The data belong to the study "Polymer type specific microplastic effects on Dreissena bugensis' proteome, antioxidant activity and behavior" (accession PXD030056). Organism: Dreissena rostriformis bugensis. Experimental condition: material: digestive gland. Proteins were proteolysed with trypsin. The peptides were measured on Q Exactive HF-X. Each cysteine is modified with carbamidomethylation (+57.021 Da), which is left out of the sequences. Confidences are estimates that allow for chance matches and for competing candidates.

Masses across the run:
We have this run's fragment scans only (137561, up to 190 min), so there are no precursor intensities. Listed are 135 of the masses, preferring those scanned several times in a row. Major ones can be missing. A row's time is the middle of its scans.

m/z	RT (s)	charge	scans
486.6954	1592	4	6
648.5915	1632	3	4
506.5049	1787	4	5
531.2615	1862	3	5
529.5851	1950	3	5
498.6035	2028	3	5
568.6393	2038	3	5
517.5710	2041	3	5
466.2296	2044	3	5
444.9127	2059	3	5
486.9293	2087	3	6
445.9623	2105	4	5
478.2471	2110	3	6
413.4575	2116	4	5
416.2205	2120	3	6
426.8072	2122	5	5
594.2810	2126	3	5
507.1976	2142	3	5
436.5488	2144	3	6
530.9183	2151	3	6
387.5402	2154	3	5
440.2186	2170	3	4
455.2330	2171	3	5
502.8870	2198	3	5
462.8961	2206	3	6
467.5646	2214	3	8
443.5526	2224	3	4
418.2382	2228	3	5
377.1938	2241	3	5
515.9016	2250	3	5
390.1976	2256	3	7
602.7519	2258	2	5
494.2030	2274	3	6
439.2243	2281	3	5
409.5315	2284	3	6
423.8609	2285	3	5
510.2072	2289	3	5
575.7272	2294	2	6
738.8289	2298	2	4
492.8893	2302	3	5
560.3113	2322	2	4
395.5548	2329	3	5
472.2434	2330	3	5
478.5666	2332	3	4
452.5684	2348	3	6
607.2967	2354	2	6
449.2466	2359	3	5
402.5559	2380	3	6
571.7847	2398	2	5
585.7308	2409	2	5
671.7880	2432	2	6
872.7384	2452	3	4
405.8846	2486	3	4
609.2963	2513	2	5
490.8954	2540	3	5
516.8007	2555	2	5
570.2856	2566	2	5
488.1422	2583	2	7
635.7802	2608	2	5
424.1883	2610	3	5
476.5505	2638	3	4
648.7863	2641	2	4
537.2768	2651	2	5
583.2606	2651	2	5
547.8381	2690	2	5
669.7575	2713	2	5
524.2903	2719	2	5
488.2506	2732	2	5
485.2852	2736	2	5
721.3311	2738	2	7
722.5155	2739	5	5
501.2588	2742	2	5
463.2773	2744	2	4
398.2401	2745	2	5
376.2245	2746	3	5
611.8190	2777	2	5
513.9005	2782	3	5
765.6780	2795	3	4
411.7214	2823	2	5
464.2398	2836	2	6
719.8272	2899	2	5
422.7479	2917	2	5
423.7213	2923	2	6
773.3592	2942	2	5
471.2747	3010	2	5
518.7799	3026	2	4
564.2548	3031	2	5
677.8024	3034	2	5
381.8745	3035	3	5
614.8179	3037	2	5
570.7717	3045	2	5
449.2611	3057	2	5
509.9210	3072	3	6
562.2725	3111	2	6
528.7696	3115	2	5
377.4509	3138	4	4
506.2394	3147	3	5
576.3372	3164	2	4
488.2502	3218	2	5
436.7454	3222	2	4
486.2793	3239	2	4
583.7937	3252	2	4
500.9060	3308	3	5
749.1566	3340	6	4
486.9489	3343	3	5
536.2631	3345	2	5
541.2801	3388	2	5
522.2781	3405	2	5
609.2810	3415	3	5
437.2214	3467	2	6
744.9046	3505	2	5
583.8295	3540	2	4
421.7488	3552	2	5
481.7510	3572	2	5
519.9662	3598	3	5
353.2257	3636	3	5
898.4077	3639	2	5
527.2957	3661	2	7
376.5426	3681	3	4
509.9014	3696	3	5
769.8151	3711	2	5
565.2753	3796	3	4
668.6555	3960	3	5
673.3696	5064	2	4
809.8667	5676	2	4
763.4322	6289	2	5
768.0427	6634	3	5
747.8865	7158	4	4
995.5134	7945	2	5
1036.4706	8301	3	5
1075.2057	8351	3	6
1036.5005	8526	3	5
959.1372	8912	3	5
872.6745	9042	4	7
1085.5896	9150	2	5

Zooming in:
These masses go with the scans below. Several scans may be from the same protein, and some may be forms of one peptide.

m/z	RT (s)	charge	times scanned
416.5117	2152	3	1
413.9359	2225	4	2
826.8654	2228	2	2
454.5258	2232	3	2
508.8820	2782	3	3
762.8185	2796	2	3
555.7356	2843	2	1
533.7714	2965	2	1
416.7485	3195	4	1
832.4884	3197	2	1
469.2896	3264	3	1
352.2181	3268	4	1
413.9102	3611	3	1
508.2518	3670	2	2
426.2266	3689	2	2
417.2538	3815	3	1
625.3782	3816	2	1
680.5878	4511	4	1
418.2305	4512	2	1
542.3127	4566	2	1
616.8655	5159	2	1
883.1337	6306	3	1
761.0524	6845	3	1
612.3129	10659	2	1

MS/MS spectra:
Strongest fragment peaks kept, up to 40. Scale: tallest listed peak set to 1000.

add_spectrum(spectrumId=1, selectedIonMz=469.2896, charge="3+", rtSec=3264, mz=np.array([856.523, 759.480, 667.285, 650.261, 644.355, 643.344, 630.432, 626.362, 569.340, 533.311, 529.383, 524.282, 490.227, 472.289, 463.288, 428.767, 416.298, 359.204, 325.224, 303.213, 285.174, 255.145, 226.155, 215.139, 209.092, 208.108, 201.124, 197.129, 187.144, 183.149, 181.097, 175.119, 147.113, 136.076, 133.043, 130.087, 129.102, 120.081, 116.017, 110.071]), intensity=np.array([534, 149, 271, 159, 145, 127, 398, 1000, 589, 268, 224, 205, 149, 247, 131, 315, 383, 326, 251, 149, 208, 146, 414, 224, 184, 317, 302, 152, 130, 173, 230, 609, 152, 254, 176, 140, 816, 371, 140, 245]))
Fragment matches:
175.119: y1
856.523: y7
630.432: y5
416.298: y3
208.108: b2-H2O
428.767: y7^2
533.311: b5-NH3
325.224: internal PKV
529.383: y4
209.092: b2-NH3
303.213: y2
759.480: y6
463.288: p-H2O^3
Peptide candidates: {"QPPKVPETLLKR": "very high, 99%"}
Source protein: Large ribosomal subunit protein uL30 (DPMN_069956, A0A9D3Z553, Dreissena polymorpha)

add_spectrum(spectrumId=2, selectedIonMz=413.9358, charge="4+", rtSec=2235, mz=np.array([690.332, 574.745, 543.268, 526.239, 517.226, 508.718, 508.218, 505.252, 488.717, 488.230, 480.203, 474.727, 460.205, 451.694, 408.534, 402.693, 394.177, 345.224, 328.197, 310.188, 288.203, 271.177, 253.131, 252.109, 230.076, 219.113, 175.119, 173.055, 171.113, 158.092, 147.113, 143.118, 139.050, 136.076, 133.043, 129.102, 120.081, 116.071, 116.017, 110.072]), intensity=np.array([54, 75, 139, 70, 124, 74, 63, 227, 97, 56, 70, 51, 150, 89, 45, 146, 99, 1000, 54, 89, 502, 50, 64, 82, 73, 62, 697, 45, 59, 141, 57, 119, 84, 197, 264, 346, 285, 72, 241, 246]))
Fragment matches:
345.224: y3
175.119: y1
288.203: y2
120.081: Imm-F
133.043: Imm-C(cam)
110.072: Imm-H
505.252: y4
136.076: Imm-Y
460.205: b7^2
402.693: b6^2
158.092: y1-NH3
543.268: b4
517.226: b9^2
143.118: internal GL-CO
394.177: b6-NH3^2
488.717: b8^2
451.694: b7-NH3^2
252.109: internal NH
574.745: b10^2
508.718: b9-NH3^2
230.076: internal ND
480.203: b8-NH3^2
526.239: b4-NH3
253.131: y4^2
508.218: b9-H2O^2
171.113: internal GL
488.230: y4-NH3
328.197: y3-NH3
690.332: b5
271.177: y2-NH3
173.055: internal DG
Peptide candidates: {"KYNHFNDGGDCGLR": "very high, 99%"}
Source protein: Large ribosomal subunit protein uL30 (DPMN_069956, A0A9D3Z553, Dreissena polymorpha)

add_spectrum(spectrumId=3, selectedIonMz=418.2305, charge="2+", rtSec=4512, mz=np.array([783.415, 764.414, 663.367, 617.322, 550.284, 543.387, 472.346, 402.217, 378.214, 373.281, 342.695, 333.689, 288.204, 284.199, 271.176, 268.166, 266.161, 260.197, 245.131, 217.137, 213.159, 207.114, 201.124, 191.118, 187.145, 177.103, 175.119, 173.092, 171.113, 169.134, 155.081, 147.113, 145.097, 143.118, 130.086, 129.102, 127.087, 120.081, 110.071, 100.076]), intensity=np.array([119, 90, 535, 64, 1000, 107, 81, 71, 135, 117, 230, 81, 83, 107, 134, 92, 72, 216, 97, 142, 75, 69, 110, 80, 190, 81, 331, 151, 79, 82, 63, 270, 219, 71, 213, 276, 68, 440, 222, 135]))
Fragment matches:
550.284: y4
663.367: y5
175.119: y1
145.097: a2
173.092: b2
217.137: internal IM-CO
271.176: y2-NH3
245.131: internal IM
268.166: b3-H2O
764.414: y6
288.204: y2
402.217: y3-NH3
155.081: b2-H2O
Peptide candidates: {"ATIMMLR": "high, 95%"}
Source protein: Large ribosomal subunit protein uL30 (DPMN_069956, A0A9D3Z553, Dreissena polymorpha)

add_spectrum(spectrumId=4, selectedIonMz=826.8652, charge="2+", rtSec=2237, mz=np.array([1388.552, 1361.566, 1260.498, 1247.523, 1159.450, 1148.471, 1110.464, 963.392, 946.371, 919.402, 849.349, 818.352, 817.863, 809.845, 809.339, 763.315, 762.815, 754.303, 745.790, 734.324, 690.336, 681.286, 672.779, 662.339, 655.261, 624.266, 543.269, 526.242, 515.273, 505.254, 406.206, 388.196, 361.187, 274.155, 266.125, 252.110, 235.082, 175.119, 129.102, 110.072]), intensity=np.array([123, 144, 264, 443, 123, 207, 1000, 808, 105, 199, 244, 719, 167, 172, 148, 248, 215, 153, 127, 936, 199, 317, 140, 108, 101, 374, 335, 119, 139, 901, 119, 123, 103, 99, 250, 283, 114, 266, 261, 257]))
Same neutral mass as scan 2, at another charge and at about the same time. The peaks in common include that scan's b4, b5, y1 and y4.
Fragment matches:
1110.464: y10
734.324: y7
505.254: y4
963.392: y9
818.352: p-NH3^2
1247.523: y11
624.266: y11^2
543.269: b4
681.286: y12^2
252.110: internal NH
175.119: y1
110.072: Imm-H
763.315: y13^2 13C
849.349: y8
762.815: y13^2
1148.471: b10
690.336: b5
919.402: b7
817.863: p-H2O^2
754.303: y13-NH3^2
1361.566: y12
672.779: y12-NH3^2
515.273: a4
388.196: b3-H2O
406.206: b3
526.242: b4-NH3
662.339: a5
946.371: y9-NH3
274.155: b2-H2O
Peptide candidates: {"KYNHFNDGGDCGLR": "very high, 99%"}
Source protein: Large ribosomal subunit protein uL30 (DPMN_069956, A0A9D3Z553, Dreissena polymorpha)

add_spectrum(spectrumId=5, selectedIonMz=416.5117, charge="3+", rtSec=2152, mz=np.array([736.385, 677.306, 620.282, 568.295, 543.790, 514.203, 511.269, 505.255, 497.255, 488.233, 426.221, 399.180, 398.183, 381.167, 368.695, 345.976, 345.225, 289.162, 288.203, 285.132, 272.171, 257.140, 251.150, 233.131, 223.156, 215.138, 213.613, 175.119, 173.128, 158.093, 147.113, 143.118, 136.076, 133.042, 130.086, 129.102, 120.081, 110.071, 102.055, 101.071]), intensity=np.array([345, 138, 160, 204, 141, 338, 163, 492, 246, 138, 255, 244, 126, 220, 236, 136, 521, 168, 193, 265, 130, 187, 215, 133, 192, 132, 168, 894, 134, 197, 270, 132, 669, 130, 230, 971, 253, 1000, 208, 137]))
Against scan 2, the neutral mass is about 405.20 Da lighter. Shared peaks include scan 2's y1, y2, y3 and y4. Moved by the same mass: scan 2's b5 to 285.132 (b2 here).
Fragment matches:
110.071: Imm-H
175.119: y1
345.225: y3
505.255: y4
514.203: b4
285.132: b2
120.081: Imm-F
399.180: b3
381.167: b3-H2O
158.093: y1-NH3
288.203: y2
257.140: a2
620.282: y5
677.306: y6
488.233: y4-NH3
133.042: Imm-C(cam)
Peptide candidates: {"HFNDGGDCGLR": "very high, 99%"}
Source protein: Large ribosomal subunit protein uL30 (DPMN_069956, A0A9D3Z553, Dreissena polymorpha)

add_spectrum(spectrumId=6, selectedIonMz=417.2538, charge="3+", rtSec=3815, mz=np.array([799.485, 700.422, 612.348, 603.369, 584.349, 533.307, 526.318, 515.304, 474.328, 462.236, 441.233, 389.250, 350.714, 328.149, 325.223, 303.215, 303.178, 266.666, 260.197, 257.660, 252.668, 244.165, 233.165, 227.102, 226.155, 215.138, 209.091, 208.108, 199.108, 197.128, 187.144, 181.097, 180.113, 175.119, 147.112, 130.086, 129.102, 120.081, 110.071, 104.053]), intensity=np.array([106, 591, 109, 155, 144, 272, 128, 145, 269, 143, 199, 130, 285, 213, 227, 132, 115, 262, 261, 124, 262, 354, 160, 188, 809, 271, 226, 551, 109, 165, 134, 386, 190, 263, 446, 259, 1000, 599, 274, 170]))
Against scan 1, this peptide measures about 156.11 Da lighter. Moved by the same mass, divided by the ion's charge: scan 1's y3 to 260.197 (y2 here), y5 to 474.328 (y4 here), y6 to 603.369 (y5 here), y7 to 700.422 (y6 here), y7^2 to 350.714 (y6^2 here).
Fragment matches:
129.102: y1-H2O
700.422: y6
208.108: b2-H2O
147.112: y1
350.714: y6^2
533.307: b5-NH3
474.328: y4
266.666: b5-H2O^2
260.197: y2
130.086: y1-NH3
325.223: internal PKV
209.091: b2-NH3
328.149: internal PET
441.233: internal PETL
603.369: y5
187.144: y3^2
799.485: y7
Peptide candidates: {"QPPKVPETLLK": "very high, 99%"}
Source protein: Large ribosomal subunit protein uL30 (DPMN_069956, A0A9D3Z553, Dreissena polymorpha)

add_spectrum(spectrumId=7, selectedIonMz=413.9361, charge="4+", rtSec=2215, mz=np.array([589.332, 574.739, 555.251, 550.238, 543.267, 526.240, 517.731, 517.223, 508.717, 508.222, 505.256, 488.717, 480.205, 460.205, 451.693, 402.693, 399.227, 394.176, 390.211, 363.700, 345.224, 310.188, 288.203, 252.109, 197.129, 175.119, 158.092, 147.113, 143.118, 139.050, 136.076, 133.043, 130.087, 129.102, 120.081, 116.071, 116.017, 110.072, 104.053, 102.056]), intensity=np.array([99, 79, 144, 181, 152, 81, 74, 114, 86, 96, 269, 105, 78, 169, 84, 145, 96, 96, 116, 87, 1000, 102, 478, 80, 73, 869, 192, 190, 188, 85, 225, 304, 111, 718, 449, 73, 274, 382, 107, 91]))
Same neutral mass as scan 4, in a different charge state and at about the same time. Recurring here: that scan's b4, y1 and y4.
Fragment matches:
345.224: y3
175.119: y1
288.203: y2
120.081: Imm-F
110.072: Imm-H
133.043: Imm-C(cam)
505.256: y4
136.076: Imm-Y
158.092: y1-NH3
460.205: b7^2
543.267: b4
402.693: b6^2
517.223: b9^2
488.717: b8^2
394.176: b6-NH3^2
508.222: b9-H2O^2
508.717: b9-NH3^2
451.693: b7-NH3^2
526.240: b4-NH3
252.109: internal NH
574.739: b10^2
480.205: b8-NH3^2
Peptide candidates: {"KYNHFNDGGDCGLR": "very high, 99%"}
Source protein: Large ribosomal subunit protein uL30 (DPMN_069956, A0A9D3Z553, Dreissena polymorpha)

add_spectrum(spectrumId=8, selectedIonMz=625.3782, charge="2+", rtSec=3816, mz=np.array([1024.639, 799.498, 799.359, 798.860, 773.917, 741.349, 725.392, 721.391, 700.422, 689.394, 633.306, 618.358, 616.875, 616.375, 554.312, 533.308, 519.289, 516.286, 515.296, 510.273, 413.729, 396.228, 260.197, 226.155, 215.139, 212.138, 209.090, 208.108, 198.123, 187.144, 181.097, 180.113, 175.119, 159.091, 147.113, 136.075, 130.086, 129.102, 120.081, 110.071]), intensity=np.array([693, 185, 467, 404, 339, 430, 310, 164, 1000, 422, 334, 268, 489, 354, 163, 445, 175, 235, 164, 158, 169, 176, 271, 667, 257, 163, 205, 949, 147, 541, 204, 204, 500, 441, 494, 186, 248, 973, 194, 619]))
Same neutral mass as scan 6, at another charge and at about the same time. The peaks in common include scan 6's y1, y2, y6 and y7.
Fragment matches:
700.422: y6
129.102: y1-H2O
208.108: b2-H2O
1024.639: y9
147.113: y1
616.875: p-H2O^2 13C
533.308: b5-NH3
616.375: p-H2O^2
260.197: y2
130.086: y1-NH3
209.090: b2-NH3
799.498: y7
198.123: a2
Peptide candidates: {"QPPKVPETLLK": "very high, 99%"}
Source protein: Large ribosomal subunit protein uL30 (DPMN_069956, A0A9D3Z553, Dreissena polymorpha)

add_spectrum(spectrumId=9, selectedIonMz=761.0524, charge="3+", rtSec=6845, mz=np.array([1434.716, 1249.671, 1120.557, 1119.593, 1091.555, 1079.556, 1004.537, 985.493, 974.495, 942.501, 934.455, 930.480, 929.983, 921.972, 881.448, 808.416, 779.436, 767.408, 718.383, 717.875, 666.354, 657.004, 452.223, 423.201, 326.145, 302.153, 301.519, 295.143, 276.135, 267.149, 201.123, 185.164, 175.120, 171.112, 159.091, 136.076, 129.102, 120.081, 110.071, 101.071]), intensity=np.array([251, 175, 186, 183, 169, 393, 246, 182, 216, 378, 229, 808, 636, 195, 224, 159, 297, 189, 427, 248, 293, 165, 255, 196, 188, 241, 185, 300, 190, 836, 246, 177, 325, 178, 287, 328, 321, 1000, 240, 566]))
Fragment matches:
120.081: Imm-F
267.149: a2
930.480: y17^2 13C
929.983: y17^2
101.071: Imm-Q
718.383: y12^2 13C
1079.556: y8
942.501: y7
136.076: Imm-Y
175.120: y1
295.143: b2
779.436: y6
666.354: y5
452.223: y3
717.875: y12^2
110.071: Imm-H
881.448: y16^2
423.201: b3
276.135: internal FQ
767.408: y13^2
326.145: internal PGGN
985.493: y18-NH3^2
171.112: internal GL
1249.671: y10
Peptide candidates: {"FFQPGGNVGQGLHYLTINYR": "very high, 99%"}
Source protein: Uncharacterized protein (DPMN_041603, A0A9D4HW75, Dreissena polymorpha)

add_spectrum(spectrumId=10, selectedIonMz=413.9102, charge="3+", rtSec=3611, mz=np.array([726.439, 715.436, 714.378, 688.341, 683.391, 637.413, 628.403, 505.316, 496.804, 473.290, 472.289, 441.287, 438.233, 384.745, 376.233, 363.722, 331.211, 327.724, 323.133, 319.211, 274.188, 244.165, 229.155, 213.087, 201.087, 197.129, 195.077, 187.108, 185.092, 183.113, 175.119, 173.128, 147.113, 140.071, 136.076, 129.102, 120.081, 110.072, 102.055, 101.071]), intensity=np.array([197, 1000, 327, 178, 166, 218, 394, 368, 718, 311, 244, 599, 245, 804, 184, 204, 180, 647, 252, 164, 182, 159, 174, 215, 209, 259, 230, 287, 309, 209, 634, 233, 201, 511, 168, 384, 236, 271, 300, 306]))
Fragment matches:
384.745: y6^2
496.804: y8-NH3^2
327.724: y5^2
175.119: y1
441.287: y7^2
505.316: y8^2
101.071: Imm-Q
102.055: a1
637.413: y5-NH3
213.087: b2-H2O
376.233: y6-NH3^2
319.211: y5-NH3^2
Peptide candidates: {"ETQINPLLRR": "high, 95%"}
Source protein: Large ribosomal subunit protein uL30 (DPMN_069956, A0A9D3Z553, Dreissena polymorpha)

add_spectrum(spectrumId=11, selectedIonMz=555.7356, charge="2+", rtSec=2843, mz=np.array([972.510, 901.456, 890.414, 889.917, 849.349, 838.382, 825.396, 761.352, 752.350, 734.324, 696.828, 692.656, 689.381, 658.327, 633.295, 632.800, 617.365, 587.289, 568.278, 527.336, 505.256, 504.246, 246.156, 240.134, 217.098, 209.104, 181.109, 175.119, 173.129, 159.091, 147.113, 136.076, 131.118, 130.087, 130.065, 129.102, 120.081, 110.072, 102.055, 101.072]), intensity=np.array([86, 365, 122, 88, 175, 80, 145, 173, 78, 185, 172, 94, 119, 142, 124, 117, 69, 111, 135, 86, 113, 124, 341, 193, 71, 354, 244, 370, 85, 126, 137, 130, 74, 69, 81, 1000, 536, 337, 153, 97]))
Relative to scan 4, this peptide measures about 542.26 Da lighter. The peaks in common include that scan's y1, y4, y7 and y8.
Fragment matches:
120.081: Imm-F
175.119: y1
734.324: y7
849.349: y8
505.256: y4
Peptide candidates: {"FNDGGDCGLR": "high, 85%"}
Source protein: Large ribosomal subunit protein uL30 (DPMN_069956, A0A9D3Z553, Dreissena polymorpha)

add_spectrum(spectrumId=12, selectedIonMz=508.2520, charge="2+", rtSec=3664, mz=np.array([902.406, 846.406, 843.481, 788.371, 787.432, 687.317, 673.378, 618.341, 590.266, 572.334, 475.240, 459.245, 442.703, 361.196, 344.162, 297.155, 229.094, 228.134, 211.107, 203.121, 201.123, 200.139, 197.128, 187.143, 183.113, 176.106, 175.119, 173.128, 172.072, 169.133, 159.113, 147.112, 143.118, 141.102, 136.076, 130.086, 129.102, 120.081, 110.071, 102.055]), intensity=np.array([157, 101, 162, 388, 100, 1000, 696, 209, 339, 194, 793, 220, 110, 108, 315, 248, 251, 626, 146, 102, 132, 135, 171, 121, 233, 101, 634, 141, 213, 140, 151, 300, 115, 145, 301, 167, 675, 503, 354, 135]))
Fragment matches:
687.317: y6
475.240: y4
175.119: y1
228.134: b2
788.371: y7
590.266: y5
344.162: y6^2
902.406: y8
211.107: b2-NH3
200.139: a2
442.703: y8-H2O^2
361.196: y2
Peptide candidates: {"LNTPN[+0.9840]GGWR": "very high, 99%"}
Source protein: Large ribosomal subunit protein uL30 (DPMN_069956, A0A9D3Z553, Dreissena polymorpha)

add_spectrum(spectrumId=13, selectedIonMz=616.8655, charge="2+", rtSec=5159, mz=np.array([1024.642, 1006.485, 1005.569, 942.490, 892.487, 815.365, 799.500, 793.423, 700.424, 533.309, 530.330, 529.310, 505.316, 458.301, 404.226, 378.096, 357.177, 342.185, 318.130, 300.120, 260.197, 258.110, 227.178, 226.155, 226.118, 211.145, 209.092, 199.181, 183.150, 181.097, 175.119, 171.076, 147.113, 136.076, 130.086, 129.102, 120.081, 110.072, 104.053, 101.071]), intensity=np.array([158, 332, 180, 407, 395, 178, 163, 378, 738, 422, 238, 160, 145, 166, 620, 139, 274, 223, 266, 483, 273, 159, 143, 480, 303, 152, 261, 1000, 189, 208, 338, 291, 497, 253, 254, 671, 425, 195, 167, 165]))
Against scan 6, this peptide measures about 17.02 Da lighter. The peaks in common include that scan's y1, y2, y6 and y7.
Fragment matches:
700.424: y6
129.102: y1-H2O
147.113: y1
533.309: b5
260.197: y2
209.092: b2
130.086: y1-NH3
181.097: a2
101.071: Imm-Q
799.500: y7
1024.642: y9
505.316: a5
Peptide candidates: {"[-17.0265]-QPPKVPETLLK": "very high, 99%"}
Source protein: Large ribosomal subunit protein uL30 (DPMN_069956, A0A9D3Z553, Dreissena polymorpha)

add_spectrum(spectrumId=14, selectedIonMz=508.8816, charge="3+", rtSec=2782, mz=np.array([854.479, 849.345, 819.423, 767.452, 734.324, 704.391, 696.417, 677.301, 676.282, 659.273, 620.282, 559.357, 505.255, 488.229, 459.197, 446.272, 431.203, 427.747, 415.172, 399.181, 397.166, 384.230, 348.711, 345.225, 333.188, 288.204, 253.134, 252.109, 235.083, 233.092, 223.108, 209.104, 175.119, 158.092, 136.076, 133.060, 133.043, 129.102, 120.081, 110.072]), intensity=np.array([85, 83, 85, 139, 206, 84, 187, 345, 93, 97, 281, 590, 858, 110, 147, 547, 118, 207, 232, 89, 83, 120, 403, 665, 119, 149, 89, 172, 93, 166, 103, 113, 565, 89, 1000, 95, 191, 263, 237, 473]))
Against scan 2, this peptide measures about 128.09 Da lighter. The peaks in common include scan 2's y1, y2, y3, y4 and y4^2. Shifted by that mass: that scan's b4 to 415.172 (b3 here).
Fragment matches:
136.076: Imm-Y
505.255: y4
345.225: y3
175.119: y1
110.072: Imm-H
677.301: y6
620.282: y5
120.081: Imm-F
415.172: b3
734.324: y7
133.043: Imm-C(cam)
252.109: internal NH
288.204: y2
488.229: y4-NH3
676.282: b5
253.134: y4^2
158.092: y1-NH3
849.345: y8
397.166: b3-H2O
Peptide candidates: {"YNHFNDGGDCGLR": "very high, 99%"}
Source protein: Large ribosomal subunit protein uL30 (DPMN_069956, A0A9D3Z553, Dreissena polymorpha)

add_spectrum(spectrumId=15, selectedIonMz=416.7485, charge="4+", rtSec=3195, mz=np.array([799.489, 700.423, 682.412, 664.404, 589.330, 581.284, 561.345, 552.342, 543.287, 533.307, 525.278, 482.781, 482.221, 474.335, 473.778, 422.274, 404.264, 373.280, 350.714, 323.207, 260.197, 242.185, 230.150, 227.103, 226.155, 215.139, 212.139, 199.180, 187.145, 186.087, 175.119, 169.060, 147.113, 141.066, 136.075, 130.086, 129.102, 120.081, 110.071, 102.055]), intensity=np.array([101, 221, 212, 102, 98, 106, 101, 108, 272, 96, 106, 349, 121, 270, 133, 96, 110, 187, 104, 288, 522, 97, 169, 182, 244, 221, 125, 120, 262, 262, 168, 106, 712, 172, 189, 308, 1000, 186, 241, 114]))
Against scan 8, the neutral mass is about 414.22 Da heavier. Recurring here: scan 8's y1, y2, y6 and y7.
Fragment matches:
129.102: y1-H2O
147.113: y1
260.197: y2
482.781: b9^2
130.086: y1-NH3
323.207: internal PPK
543.287: b5
186.087: b2
187.145: y3^2
226.155: internal PK
215.139: internal TL
700.423: y6
682.412: y6-H2O
373.280: y3
227.103: internal PE
230.150: internal TK
473.778: b9-H2O^2
212.139: internal TK-H2O
102.055: Imm-E
552.342: y10-H2O^2
525.278: b5-H2O
169.060: b2-NH3
350.714: y6^2
799.489: y7
561.345: y10^2
242.185: y2-H2O
422.274: internal PPKV
Peptide candidates: {"ANTKQPPKVPETLLK": "very high, 99%"}
Source protein: Large ribosomal subunit protein uL30 (DPMN_069956, A0A9D3Z553, Dreissena polymorpha)

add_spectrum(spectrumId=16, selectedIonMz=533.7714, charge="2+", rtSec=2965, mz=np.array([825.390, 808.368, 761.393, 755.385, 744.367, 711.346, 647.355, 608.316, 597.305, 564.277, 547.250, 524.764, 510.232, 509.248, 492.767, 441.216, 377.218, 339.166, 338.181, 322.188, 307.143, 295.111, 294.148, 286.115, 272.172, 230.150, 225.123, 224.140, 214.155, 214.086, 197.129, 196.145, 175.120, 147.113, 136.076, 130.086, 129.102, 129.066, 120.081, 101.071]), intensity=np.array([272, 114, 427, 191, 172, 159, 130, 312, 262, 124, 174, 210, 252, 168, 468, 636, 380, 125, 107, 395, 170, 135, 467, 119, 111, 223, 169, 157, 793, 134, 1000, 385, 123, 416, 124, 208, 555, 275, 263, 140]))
Fragment matches:
214.155: a2
441.216: y3
129.102: y1-H2O
294.148: y2
761.393: y7-CH4SO
147.113: y1
377.218: y3-CH4SO
608.316: b6-H2O
825.390: y7
120.081: Imm-F
597.305: y5
510.232: b5-NH3
230.150: y2-CH4SO
524.764: p-H2O^2
130.086: y1-NH3
755.385: b7-H2O
225.123: b2-NH3
509.248: b5-H2O
711.346: y6
224.140: b2-H2O
101.071: a1
295.111: internal FM[+15.9949]
339.166: b3-NH3
286.115: internal NNG
808.368: y7-NH3
338.181: b3-H2O
Peptide candidates: {"QINNGVFM[+15.9949]K": "very high, 99%"}
Source protein: Large ribosomal subunit protein uL30 (DPMN_069956, A0A9D3Z553, Dreissena polymorpha)

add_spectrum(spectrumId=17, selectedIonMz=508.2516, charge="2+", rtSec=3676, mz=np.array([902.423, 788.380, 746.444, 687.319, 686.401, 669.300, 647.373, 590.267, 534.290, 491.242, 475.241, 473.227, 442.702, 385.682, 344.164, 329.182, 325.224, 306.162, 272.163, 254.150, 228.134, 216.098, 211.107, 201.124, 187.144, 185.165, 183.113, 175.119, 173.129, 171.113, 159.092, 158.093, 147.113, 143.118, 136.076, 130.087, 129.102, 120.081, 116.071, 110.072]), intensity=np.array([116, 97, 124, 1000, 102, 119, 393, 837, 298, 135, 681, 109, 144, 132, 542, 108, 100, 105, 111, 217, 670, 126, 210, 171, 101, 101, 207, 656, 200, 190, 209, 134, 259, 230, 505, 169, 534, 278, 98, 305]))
The same precursor as scan 12 and at about the same time. The peaks in common include that scan's b2, y1, y4, y5, y6 and y6^2.
Fragment matches:
687.319: y6
590.267: y5
475.241: y4
228.134: b2
175.119: y1
344.164: y6^2
211.107: b2-NH3
159.092: Imm-W
442.702: y8-H2O^2
158.093: y1-NH3
385.682: y7-H2O^2
216.098: internal NT
329.182: b3
Peptide candidates: {"LNTPN[+0.9840]GGWR": "very high, 99%"}
Source protein: Large ribosomal subunit protein uL30 (DPMN_069956, A0A9D3Z553, Dreissena polymorpha)

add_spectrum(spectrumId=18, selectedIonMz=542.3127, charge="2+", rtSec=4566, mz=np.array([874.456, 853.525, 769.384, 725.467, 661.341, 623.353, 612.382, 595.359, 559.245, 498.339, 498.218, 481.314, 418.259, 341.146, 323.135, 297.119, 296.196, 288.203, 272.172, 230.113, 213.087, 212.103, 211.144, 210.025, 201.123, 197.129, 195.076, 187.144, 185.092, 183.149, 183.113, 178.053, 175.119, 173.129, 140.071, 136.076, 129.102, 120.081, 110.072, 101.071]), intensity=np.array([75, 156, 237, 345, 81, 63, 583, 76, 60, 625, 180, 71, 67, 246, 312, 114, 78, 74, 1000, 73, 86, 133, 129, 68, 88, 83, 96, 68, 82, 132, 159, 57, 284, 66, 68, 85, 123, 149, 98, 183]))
Fragment matches:
498.339: y4
612.382: y5
725.467: y6
175.119: y1
341.146: b3-H2O
101.071: Imm-Q
853.525: y7
213.087: b2-H2O
595.359: y5-NH3
288.203: y2
481.314: y4-NH3
Peptide candidates: {"ETQINPLLR": "very high, 99%"}
Source protein: Large ribosomal subunit protein uL30 (DPMN_069956, A0A9D3Z553, Dreissena polymorpha)

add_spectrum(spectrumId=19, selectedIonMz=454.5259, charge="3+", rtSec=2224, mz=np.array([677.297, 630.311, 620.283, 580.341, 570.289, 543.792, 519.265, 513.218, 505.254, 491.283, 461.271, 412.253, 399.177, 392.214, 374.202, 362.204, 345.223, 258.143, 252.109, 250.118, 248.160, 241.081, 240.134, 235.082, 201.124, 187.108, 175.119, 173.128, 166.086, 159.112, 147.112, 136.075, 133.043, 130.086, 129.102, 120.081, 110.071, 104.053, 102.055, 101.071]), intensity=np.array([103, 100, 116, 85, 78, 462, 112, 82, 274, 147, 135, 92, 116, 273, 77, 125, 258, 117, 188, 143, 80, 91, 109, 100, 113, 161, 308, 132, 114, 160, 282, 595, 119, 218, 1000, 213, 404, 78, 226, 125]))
Relative to scan 5, this peptide measures about 114.04 Da heavier. The peaks in common include scan 5's y1, y3, y4, y5 and y6. Shifted by that mass: that scan's b2 to 399.177 (b3 here), b3 to 513.218 (b4 here).
Fragment matches:
110.071: Imm-H
175.119: y1
505.254: y4
345.223: y3
120.081: Imm-F
252.109: b2
133.043: Imm-C(cam)
399.177: b3
620.283: y5
677.297: y6
235.082: b2-NH3
513.218: b4
Peptide candidates: {"NHFNDGGDCGLR": "very high, 99%"}
Source protein: Large ribosomal subunit protein uL30 (DPMN_069956, A0A9D3Z553, Dreissena polymorpha)

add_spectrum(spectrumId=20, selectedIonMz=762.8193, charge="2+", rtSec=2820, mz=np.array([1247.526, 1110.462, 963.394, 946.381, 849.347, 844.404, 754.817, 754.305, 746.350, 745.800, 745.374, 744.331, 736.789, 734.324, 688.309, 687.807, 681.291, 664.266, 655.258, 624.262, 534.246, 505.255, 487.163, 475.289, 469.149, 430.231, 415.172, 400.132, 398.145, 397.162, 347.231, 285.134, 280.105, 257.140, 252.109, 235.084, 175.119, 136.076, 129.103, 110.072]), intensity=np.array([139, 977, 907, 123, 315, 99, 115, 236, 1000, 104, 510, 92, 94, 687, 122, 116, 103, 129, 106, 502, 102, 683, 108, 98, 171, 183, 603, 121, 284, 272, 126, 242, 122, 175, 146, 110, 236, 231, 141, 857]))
Same neutral mass as scan 14, in a different charge state. Recurring here: that scan's b3, y1, y4, y7 and y8.
Fragment matches:
1110.462: y10
963.394: y9
110.072: Imm-H
734.324: y7
505.255: y4
415.172: b3
624.262: y11^2
849.347: y8
398.145: b3-NH3
397.162: b3-H2O
285.134: internal HF
175.119: y1
754.305: p-NH3^2
136.076: Imm-Y
257.140: internal HF-CO
252.109: internal NH
1247.526: y11
681.291: y12^2
Peptide candidates: {"YNHFNDGGDCGLR": "very high, 99%"}
Source protein: Large ribosomal subunit protein uL30 (DPMN_069956, A0A9D3Z553, Dreissena polymorpha)

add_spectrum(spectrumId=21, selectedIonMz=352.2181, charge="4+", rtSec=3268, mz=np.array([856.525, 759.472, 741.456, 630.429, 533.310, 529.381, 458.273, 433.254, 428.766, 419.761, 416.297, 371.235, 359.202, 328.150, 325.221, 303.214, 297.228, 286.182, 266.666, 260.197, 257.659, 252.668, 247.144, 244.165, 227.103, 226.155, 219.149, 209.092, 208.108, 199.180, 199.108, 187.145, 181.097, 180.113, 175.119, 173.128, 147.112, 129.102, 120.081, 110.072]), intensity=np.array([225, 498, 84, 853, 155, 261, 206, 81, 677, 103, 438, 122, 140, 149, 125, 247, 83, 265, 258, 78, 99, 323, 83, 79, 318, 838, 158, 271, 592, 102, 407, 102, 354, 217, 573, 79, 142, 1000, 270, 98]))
The same neutral mass as scan 1, in a different charge state and at about the same time. The peaks in common include scan 1's y1, y2, y3, y4, y5, y6, y7 and y7^2.
Fragment matches:
630.429: y5
226.155: internal PK
428.766: y7^2
208.108: b2-H2O
175.119: y1
759.472: y6
416.297: y3
199.108: internal PE-CO
227.103: internal PE
209.092: b2-NH3
286.182: y7^3
529.381: y4
266.666: b5-H2O^2
303.214: y2
856.525: y7
533.310: b5-NH3
328.150: internal PET
325.221: internal PKV
371.235: y6-H2O^2
419.761: y7-H2O^2
741.456: y6-H2O
433.254: b4-H2O
Peptide candidates: {"QPPKVPETLLKR": "very high, 99%"}
Source protein: Large ribosomal subunit protein uL30 (DPMN_069956, A0A9D3Z553, Dreissena polymorpha)

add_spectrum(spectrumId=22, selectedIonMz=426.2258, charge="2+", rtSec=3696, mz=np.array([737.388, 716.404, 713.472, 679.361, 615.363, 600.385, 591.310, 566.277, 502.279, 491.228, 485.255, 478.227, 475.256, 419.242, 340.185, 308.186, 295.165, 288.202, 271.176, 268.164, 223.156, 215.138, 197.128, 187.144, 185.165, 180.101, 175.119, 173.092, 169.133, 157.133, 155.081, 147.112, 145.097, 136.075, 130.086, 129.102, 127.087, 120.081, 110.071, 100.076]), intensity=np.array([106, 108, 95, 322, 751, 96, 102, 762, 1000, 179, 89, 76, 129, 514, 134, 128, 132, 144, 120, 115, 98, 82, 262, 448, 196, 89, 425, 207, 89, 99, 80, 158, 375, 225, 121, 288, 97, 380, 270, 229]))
Against scan 3, the neutral mass is about 15.99 Da heavier. The peaks in common include scan 3's b2, y1 and y2. Shifted by that mass: scan 3's y4 to 566.277, y5 to 679.361.
Fragment matches:
502.279: y4-CH4SO
566.277: y4
615.363: y5-CH4SO
419.242: y3
175.119: y1
145.097: a2
679.361: y5
173.092: b2
288.202: y2
340.185: y5^2
308.186: y5-CH4SO^2
271.176: y2-NH3
268.164: b3-H2O
155.081: b2-H2O
Peptide candidates: {"ATIM[+15.9949]MLR": "very high, 98%"}
Source protein: Large ribosomal subunit protein uL30 (DPMN_069956, A0A9D3Z553, Dreissena polymorpha)

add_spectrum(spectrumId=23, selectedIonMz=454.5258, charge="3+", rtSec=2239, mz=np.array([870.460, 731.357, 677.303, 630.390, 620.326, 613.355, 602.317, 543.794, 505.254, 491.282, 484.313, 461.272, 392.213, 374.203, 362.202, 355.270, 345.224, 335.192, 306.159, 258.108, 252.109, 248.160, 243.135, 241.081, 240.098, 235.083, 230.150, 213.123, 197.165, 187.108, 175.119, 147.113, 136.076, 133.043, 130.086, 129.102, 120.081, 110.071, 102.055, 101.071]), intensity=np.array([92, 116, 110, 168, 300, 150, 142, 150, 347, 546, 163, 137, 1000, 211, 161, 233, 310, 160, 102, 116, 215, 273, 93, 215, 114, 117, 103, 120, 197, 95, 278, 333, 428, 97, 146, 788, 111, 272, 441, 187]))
The same precursor as scan 19 and at about the same time. Shared peaks include that scan's b2, y1, y3, y4 and y6.
Fragment matches:
505.254: y4
345.224: y3
175.119: y1
110.071: Imm-H
252.109: b2
235.083: b2-NH3
120.081: Imm-F
677.303: y6
133.043: Imm-C(cam)
Peptide candidates: {"NHFNDGGDCGLR": "high, 90%"}
Source protein: Large ribosomal subunit protein uL30 (DPMN_069956, A0A9D3Z553, Dreissena polymorpha)

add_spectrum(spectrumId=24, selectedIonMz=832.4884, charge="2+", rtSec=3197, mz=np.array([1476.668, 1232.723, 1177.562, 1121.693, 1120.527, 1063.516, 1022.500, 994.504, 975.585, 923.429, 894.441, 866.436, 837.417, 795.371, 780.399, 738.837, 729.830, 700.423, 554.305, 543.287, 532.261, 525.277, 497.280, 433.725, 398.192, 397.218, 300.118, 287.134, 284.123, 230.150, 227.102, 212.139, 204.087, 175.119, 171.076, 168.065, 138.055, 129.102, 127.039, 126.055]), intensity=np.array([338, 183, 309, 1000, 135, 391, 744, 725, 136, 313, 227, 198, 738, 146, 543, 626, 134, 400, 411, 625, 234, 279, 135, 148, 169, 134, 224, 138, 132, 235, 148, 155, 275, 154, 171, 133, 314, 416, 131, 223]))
Fragment matches:
1121.693: y10
543.287: b5
129.102: y1-H2O
700.423: y6
525.277: b5-H2O
1232.723: y11-NH3
287.134: b3
397.218: b4-H2O
Peptide candidates: {"ANTKQPPKVPETLLK": "low, 60%"}
Source protein: Large ribosomal subunit protein uL30 (DPMN_069956, A0A9D3Z553, Dreissena polymorpha), if the peptide is right

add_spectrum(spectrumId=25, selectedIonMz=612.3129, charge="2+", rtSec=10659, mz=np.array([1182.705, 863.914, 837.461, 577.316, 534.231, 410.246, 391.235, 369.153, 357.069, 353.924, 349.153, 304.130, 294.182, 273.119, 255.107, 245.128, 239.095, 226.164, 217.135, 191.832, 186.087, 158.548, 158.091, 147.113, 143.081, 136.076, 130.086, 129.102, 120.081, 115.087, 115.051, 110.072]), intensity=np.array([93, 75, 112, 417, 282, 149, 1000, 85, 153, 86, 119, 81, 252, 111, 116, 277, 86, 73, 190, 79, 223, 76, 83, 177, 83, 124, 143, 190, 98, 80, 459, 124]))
Fragment matches:
391.235: y3
115.051: b1
577.316: y4
534.231: b5
245.128: a3
294.182: y2
186.087: b2
129.102: y1-H2O
147.113: y1
130.086: y1-NH3
349.153: internal SNF
255.107: b3-H2O
837.461: y6
273.119: b3
120.081: Imm-F
369.153: b4-H2O
158.091: a2
Peptide candidates: {"[+43.0058]-AASNFLWPFK": "high, 90%"}
Source protein: Large ribosomal subunit protein uL30 (DPMN_069956, A0A9D3Z553, Dreissena polymorpha)

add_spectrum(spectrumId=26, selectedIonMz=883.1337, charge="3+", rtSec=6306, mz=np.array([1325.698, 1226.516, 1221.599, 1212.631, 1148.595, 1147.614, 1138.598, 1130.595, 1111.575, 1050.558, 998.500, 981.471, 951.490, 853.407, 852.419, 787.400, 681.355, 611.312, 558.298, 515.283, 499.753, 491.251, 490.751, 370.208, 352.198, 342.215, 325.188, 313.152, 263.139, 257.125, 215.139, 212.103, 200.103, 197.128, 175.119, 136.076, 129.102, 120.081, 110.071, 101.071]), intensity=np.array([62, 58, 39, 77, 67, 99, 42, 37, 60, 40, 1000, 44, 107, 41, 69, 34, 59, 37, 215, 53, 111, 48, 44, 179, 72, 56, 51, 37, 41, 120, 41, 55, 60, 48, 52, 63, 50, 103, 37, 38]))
Fragment matches: -
Peptide candidates: no peptide assigned

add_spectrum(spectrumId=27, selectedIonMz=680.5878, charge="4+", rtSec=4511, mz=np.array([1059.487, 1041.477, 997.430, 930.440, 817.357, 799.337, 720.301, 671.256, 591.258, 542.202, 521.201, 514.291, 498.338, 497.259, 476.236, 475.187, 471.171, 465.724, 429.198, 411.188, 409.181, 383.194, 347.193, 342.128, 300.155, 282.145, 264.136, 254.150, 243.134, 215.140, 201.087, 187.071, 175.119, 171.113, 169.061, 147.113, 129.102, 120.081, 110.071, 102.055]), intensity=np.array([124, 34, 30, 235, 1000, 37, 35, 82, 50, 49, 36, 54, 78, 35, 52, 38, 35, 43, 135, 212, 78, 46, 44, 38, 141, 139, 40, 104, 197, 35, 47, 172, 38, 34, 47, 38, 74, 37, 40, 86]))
Fragment matches:
102.055: Imm-E
498.338: y4
110.071: Imm-H
175.119: y1
120.081: Imm-F
Peptide candidates: {"KYNHFNDGGDCGLRETQINPLLR selected as M+2": "low, 45%"}
Source protein: Large ribosomal subunit protein uL30 (DPMN_069956, A0A9D3Z553, Dreissena polymorpha), if the peptide is right

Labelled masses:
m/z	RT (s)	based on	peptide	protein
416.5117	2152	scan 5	HFNDGGDCGLR	Large ribosomal subunit protein uL30 (A0A9D3Z553)
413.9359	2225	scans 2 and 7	KYNHFNDGGDCGLR	Large ribosomal subunit protein uL30 (A0A9D3Z553)
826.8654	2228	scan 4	KYNHFNDGGDCGLR	Large ribosomal subunit protein uL30 (A0A9D3Z553)
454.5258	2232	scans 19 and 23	NHFNDGGDCGLR	Large ribosomal subunit protein uL30 (A0A9D3Z553)
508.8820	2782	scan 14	YNHFNDGGDCGLR	Large ribosomal subunit protein uL30 (A0A9D3Z553)
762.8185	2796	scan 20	YNHFNDGGDCGLR	Large ribosomal subunit protein uL30 (A0A9D3Z553)
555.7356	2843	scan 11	FNDGGDCGLR	Large ribosomal subunit protein uL30 (A0A9D3Z553)
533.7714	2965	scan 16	QINNGVFM[+15.9949]K	Large ribosomal subunit protein uL30 (A0A9D3Z553)
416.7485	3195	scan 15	ANTKQPPKVPETLLK	Large ribosomal subunit protein uL30 (A0A9D3Z553)
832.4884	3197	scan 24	ANTKQPPKVPETLLK (uncertain)	Large ribosomal subunit protein uL30 (A0A9D3Z553), if the peptide is right
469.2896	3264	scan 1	QPPKVPETLLKR	Large ribosomal subunit protein uL30 (A0A9D3Z553)
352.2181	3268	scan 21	QPPKVPETLLKR	Large ribosomal subunit protein uL30 (A0A9D3Z553)
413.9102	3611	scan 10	ETQINPLLRR	Large ribosomal subunit protein uL30 (A0A9D3Z553)
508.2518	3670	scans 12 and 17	LNTPN[+0.9840]GGWR	Large ribosomal subunit protein uL30 (A0A9D3Z553)
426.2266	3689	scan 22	ATIM[+15.9949]MLR	Large ribosomal subunit protein uL30 (A0A9D3Z553)
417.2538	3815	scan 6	QPPKVPETLLK	Large ribosomal subunit protein uL30 (A0A9D3Z553)
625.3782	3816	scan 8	QPPKVPETLLK	Large ribosomal subunit protein uL30 (A0A9D3Z553)
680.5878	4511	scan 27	KYNHFNDGGDCGLRETQINPLLR selected as M+2 (only a guess)	Large ribosomal subunit protein uL30 (A0A9D3Z553), if the peptide is right
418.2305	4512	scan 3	ATIMMLR	Large ribosomal subunit protein uL30 (A0A9D3Z553)
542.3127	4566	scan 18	ETQINPLLR	Large ribosomal subunit protein uL30 (A0A9D3Z553)
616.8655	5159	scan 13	[-17.0265]-QPPKVPETLLK	Large ribosomal subunit protein uL30 (A0A9D3Z553)
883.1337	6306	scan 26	unassigned	-
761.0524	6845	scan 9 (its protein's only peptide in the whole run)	FFQPGGNVGQGLHYLTINYR	Uncharacterized protein (A0A9D4HW75) (rests on one peptide)
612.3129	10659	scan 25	[+43.0058]-AASNFLWPFK	Large ribosomal subunit protein uL30 (A0A9D3Z553)

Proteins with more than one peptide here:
- Scans 1, 2, 3, 4, 5, 6, 7, 8, 10, 11, 12, 13, 14, 15, 16, 17, 18, 19, 20, 21, 22, 23 and 25: 14 peptides of Large ribosomal subunit protein uL30 (DPMN_069956, A0A9D3Z553, Dreissena polymorpha). These scans cover residues 2-17, 112-120, 124-130, 199-217 and 219-242 of its 244 residues. Scans 24 and 27 may belong here too.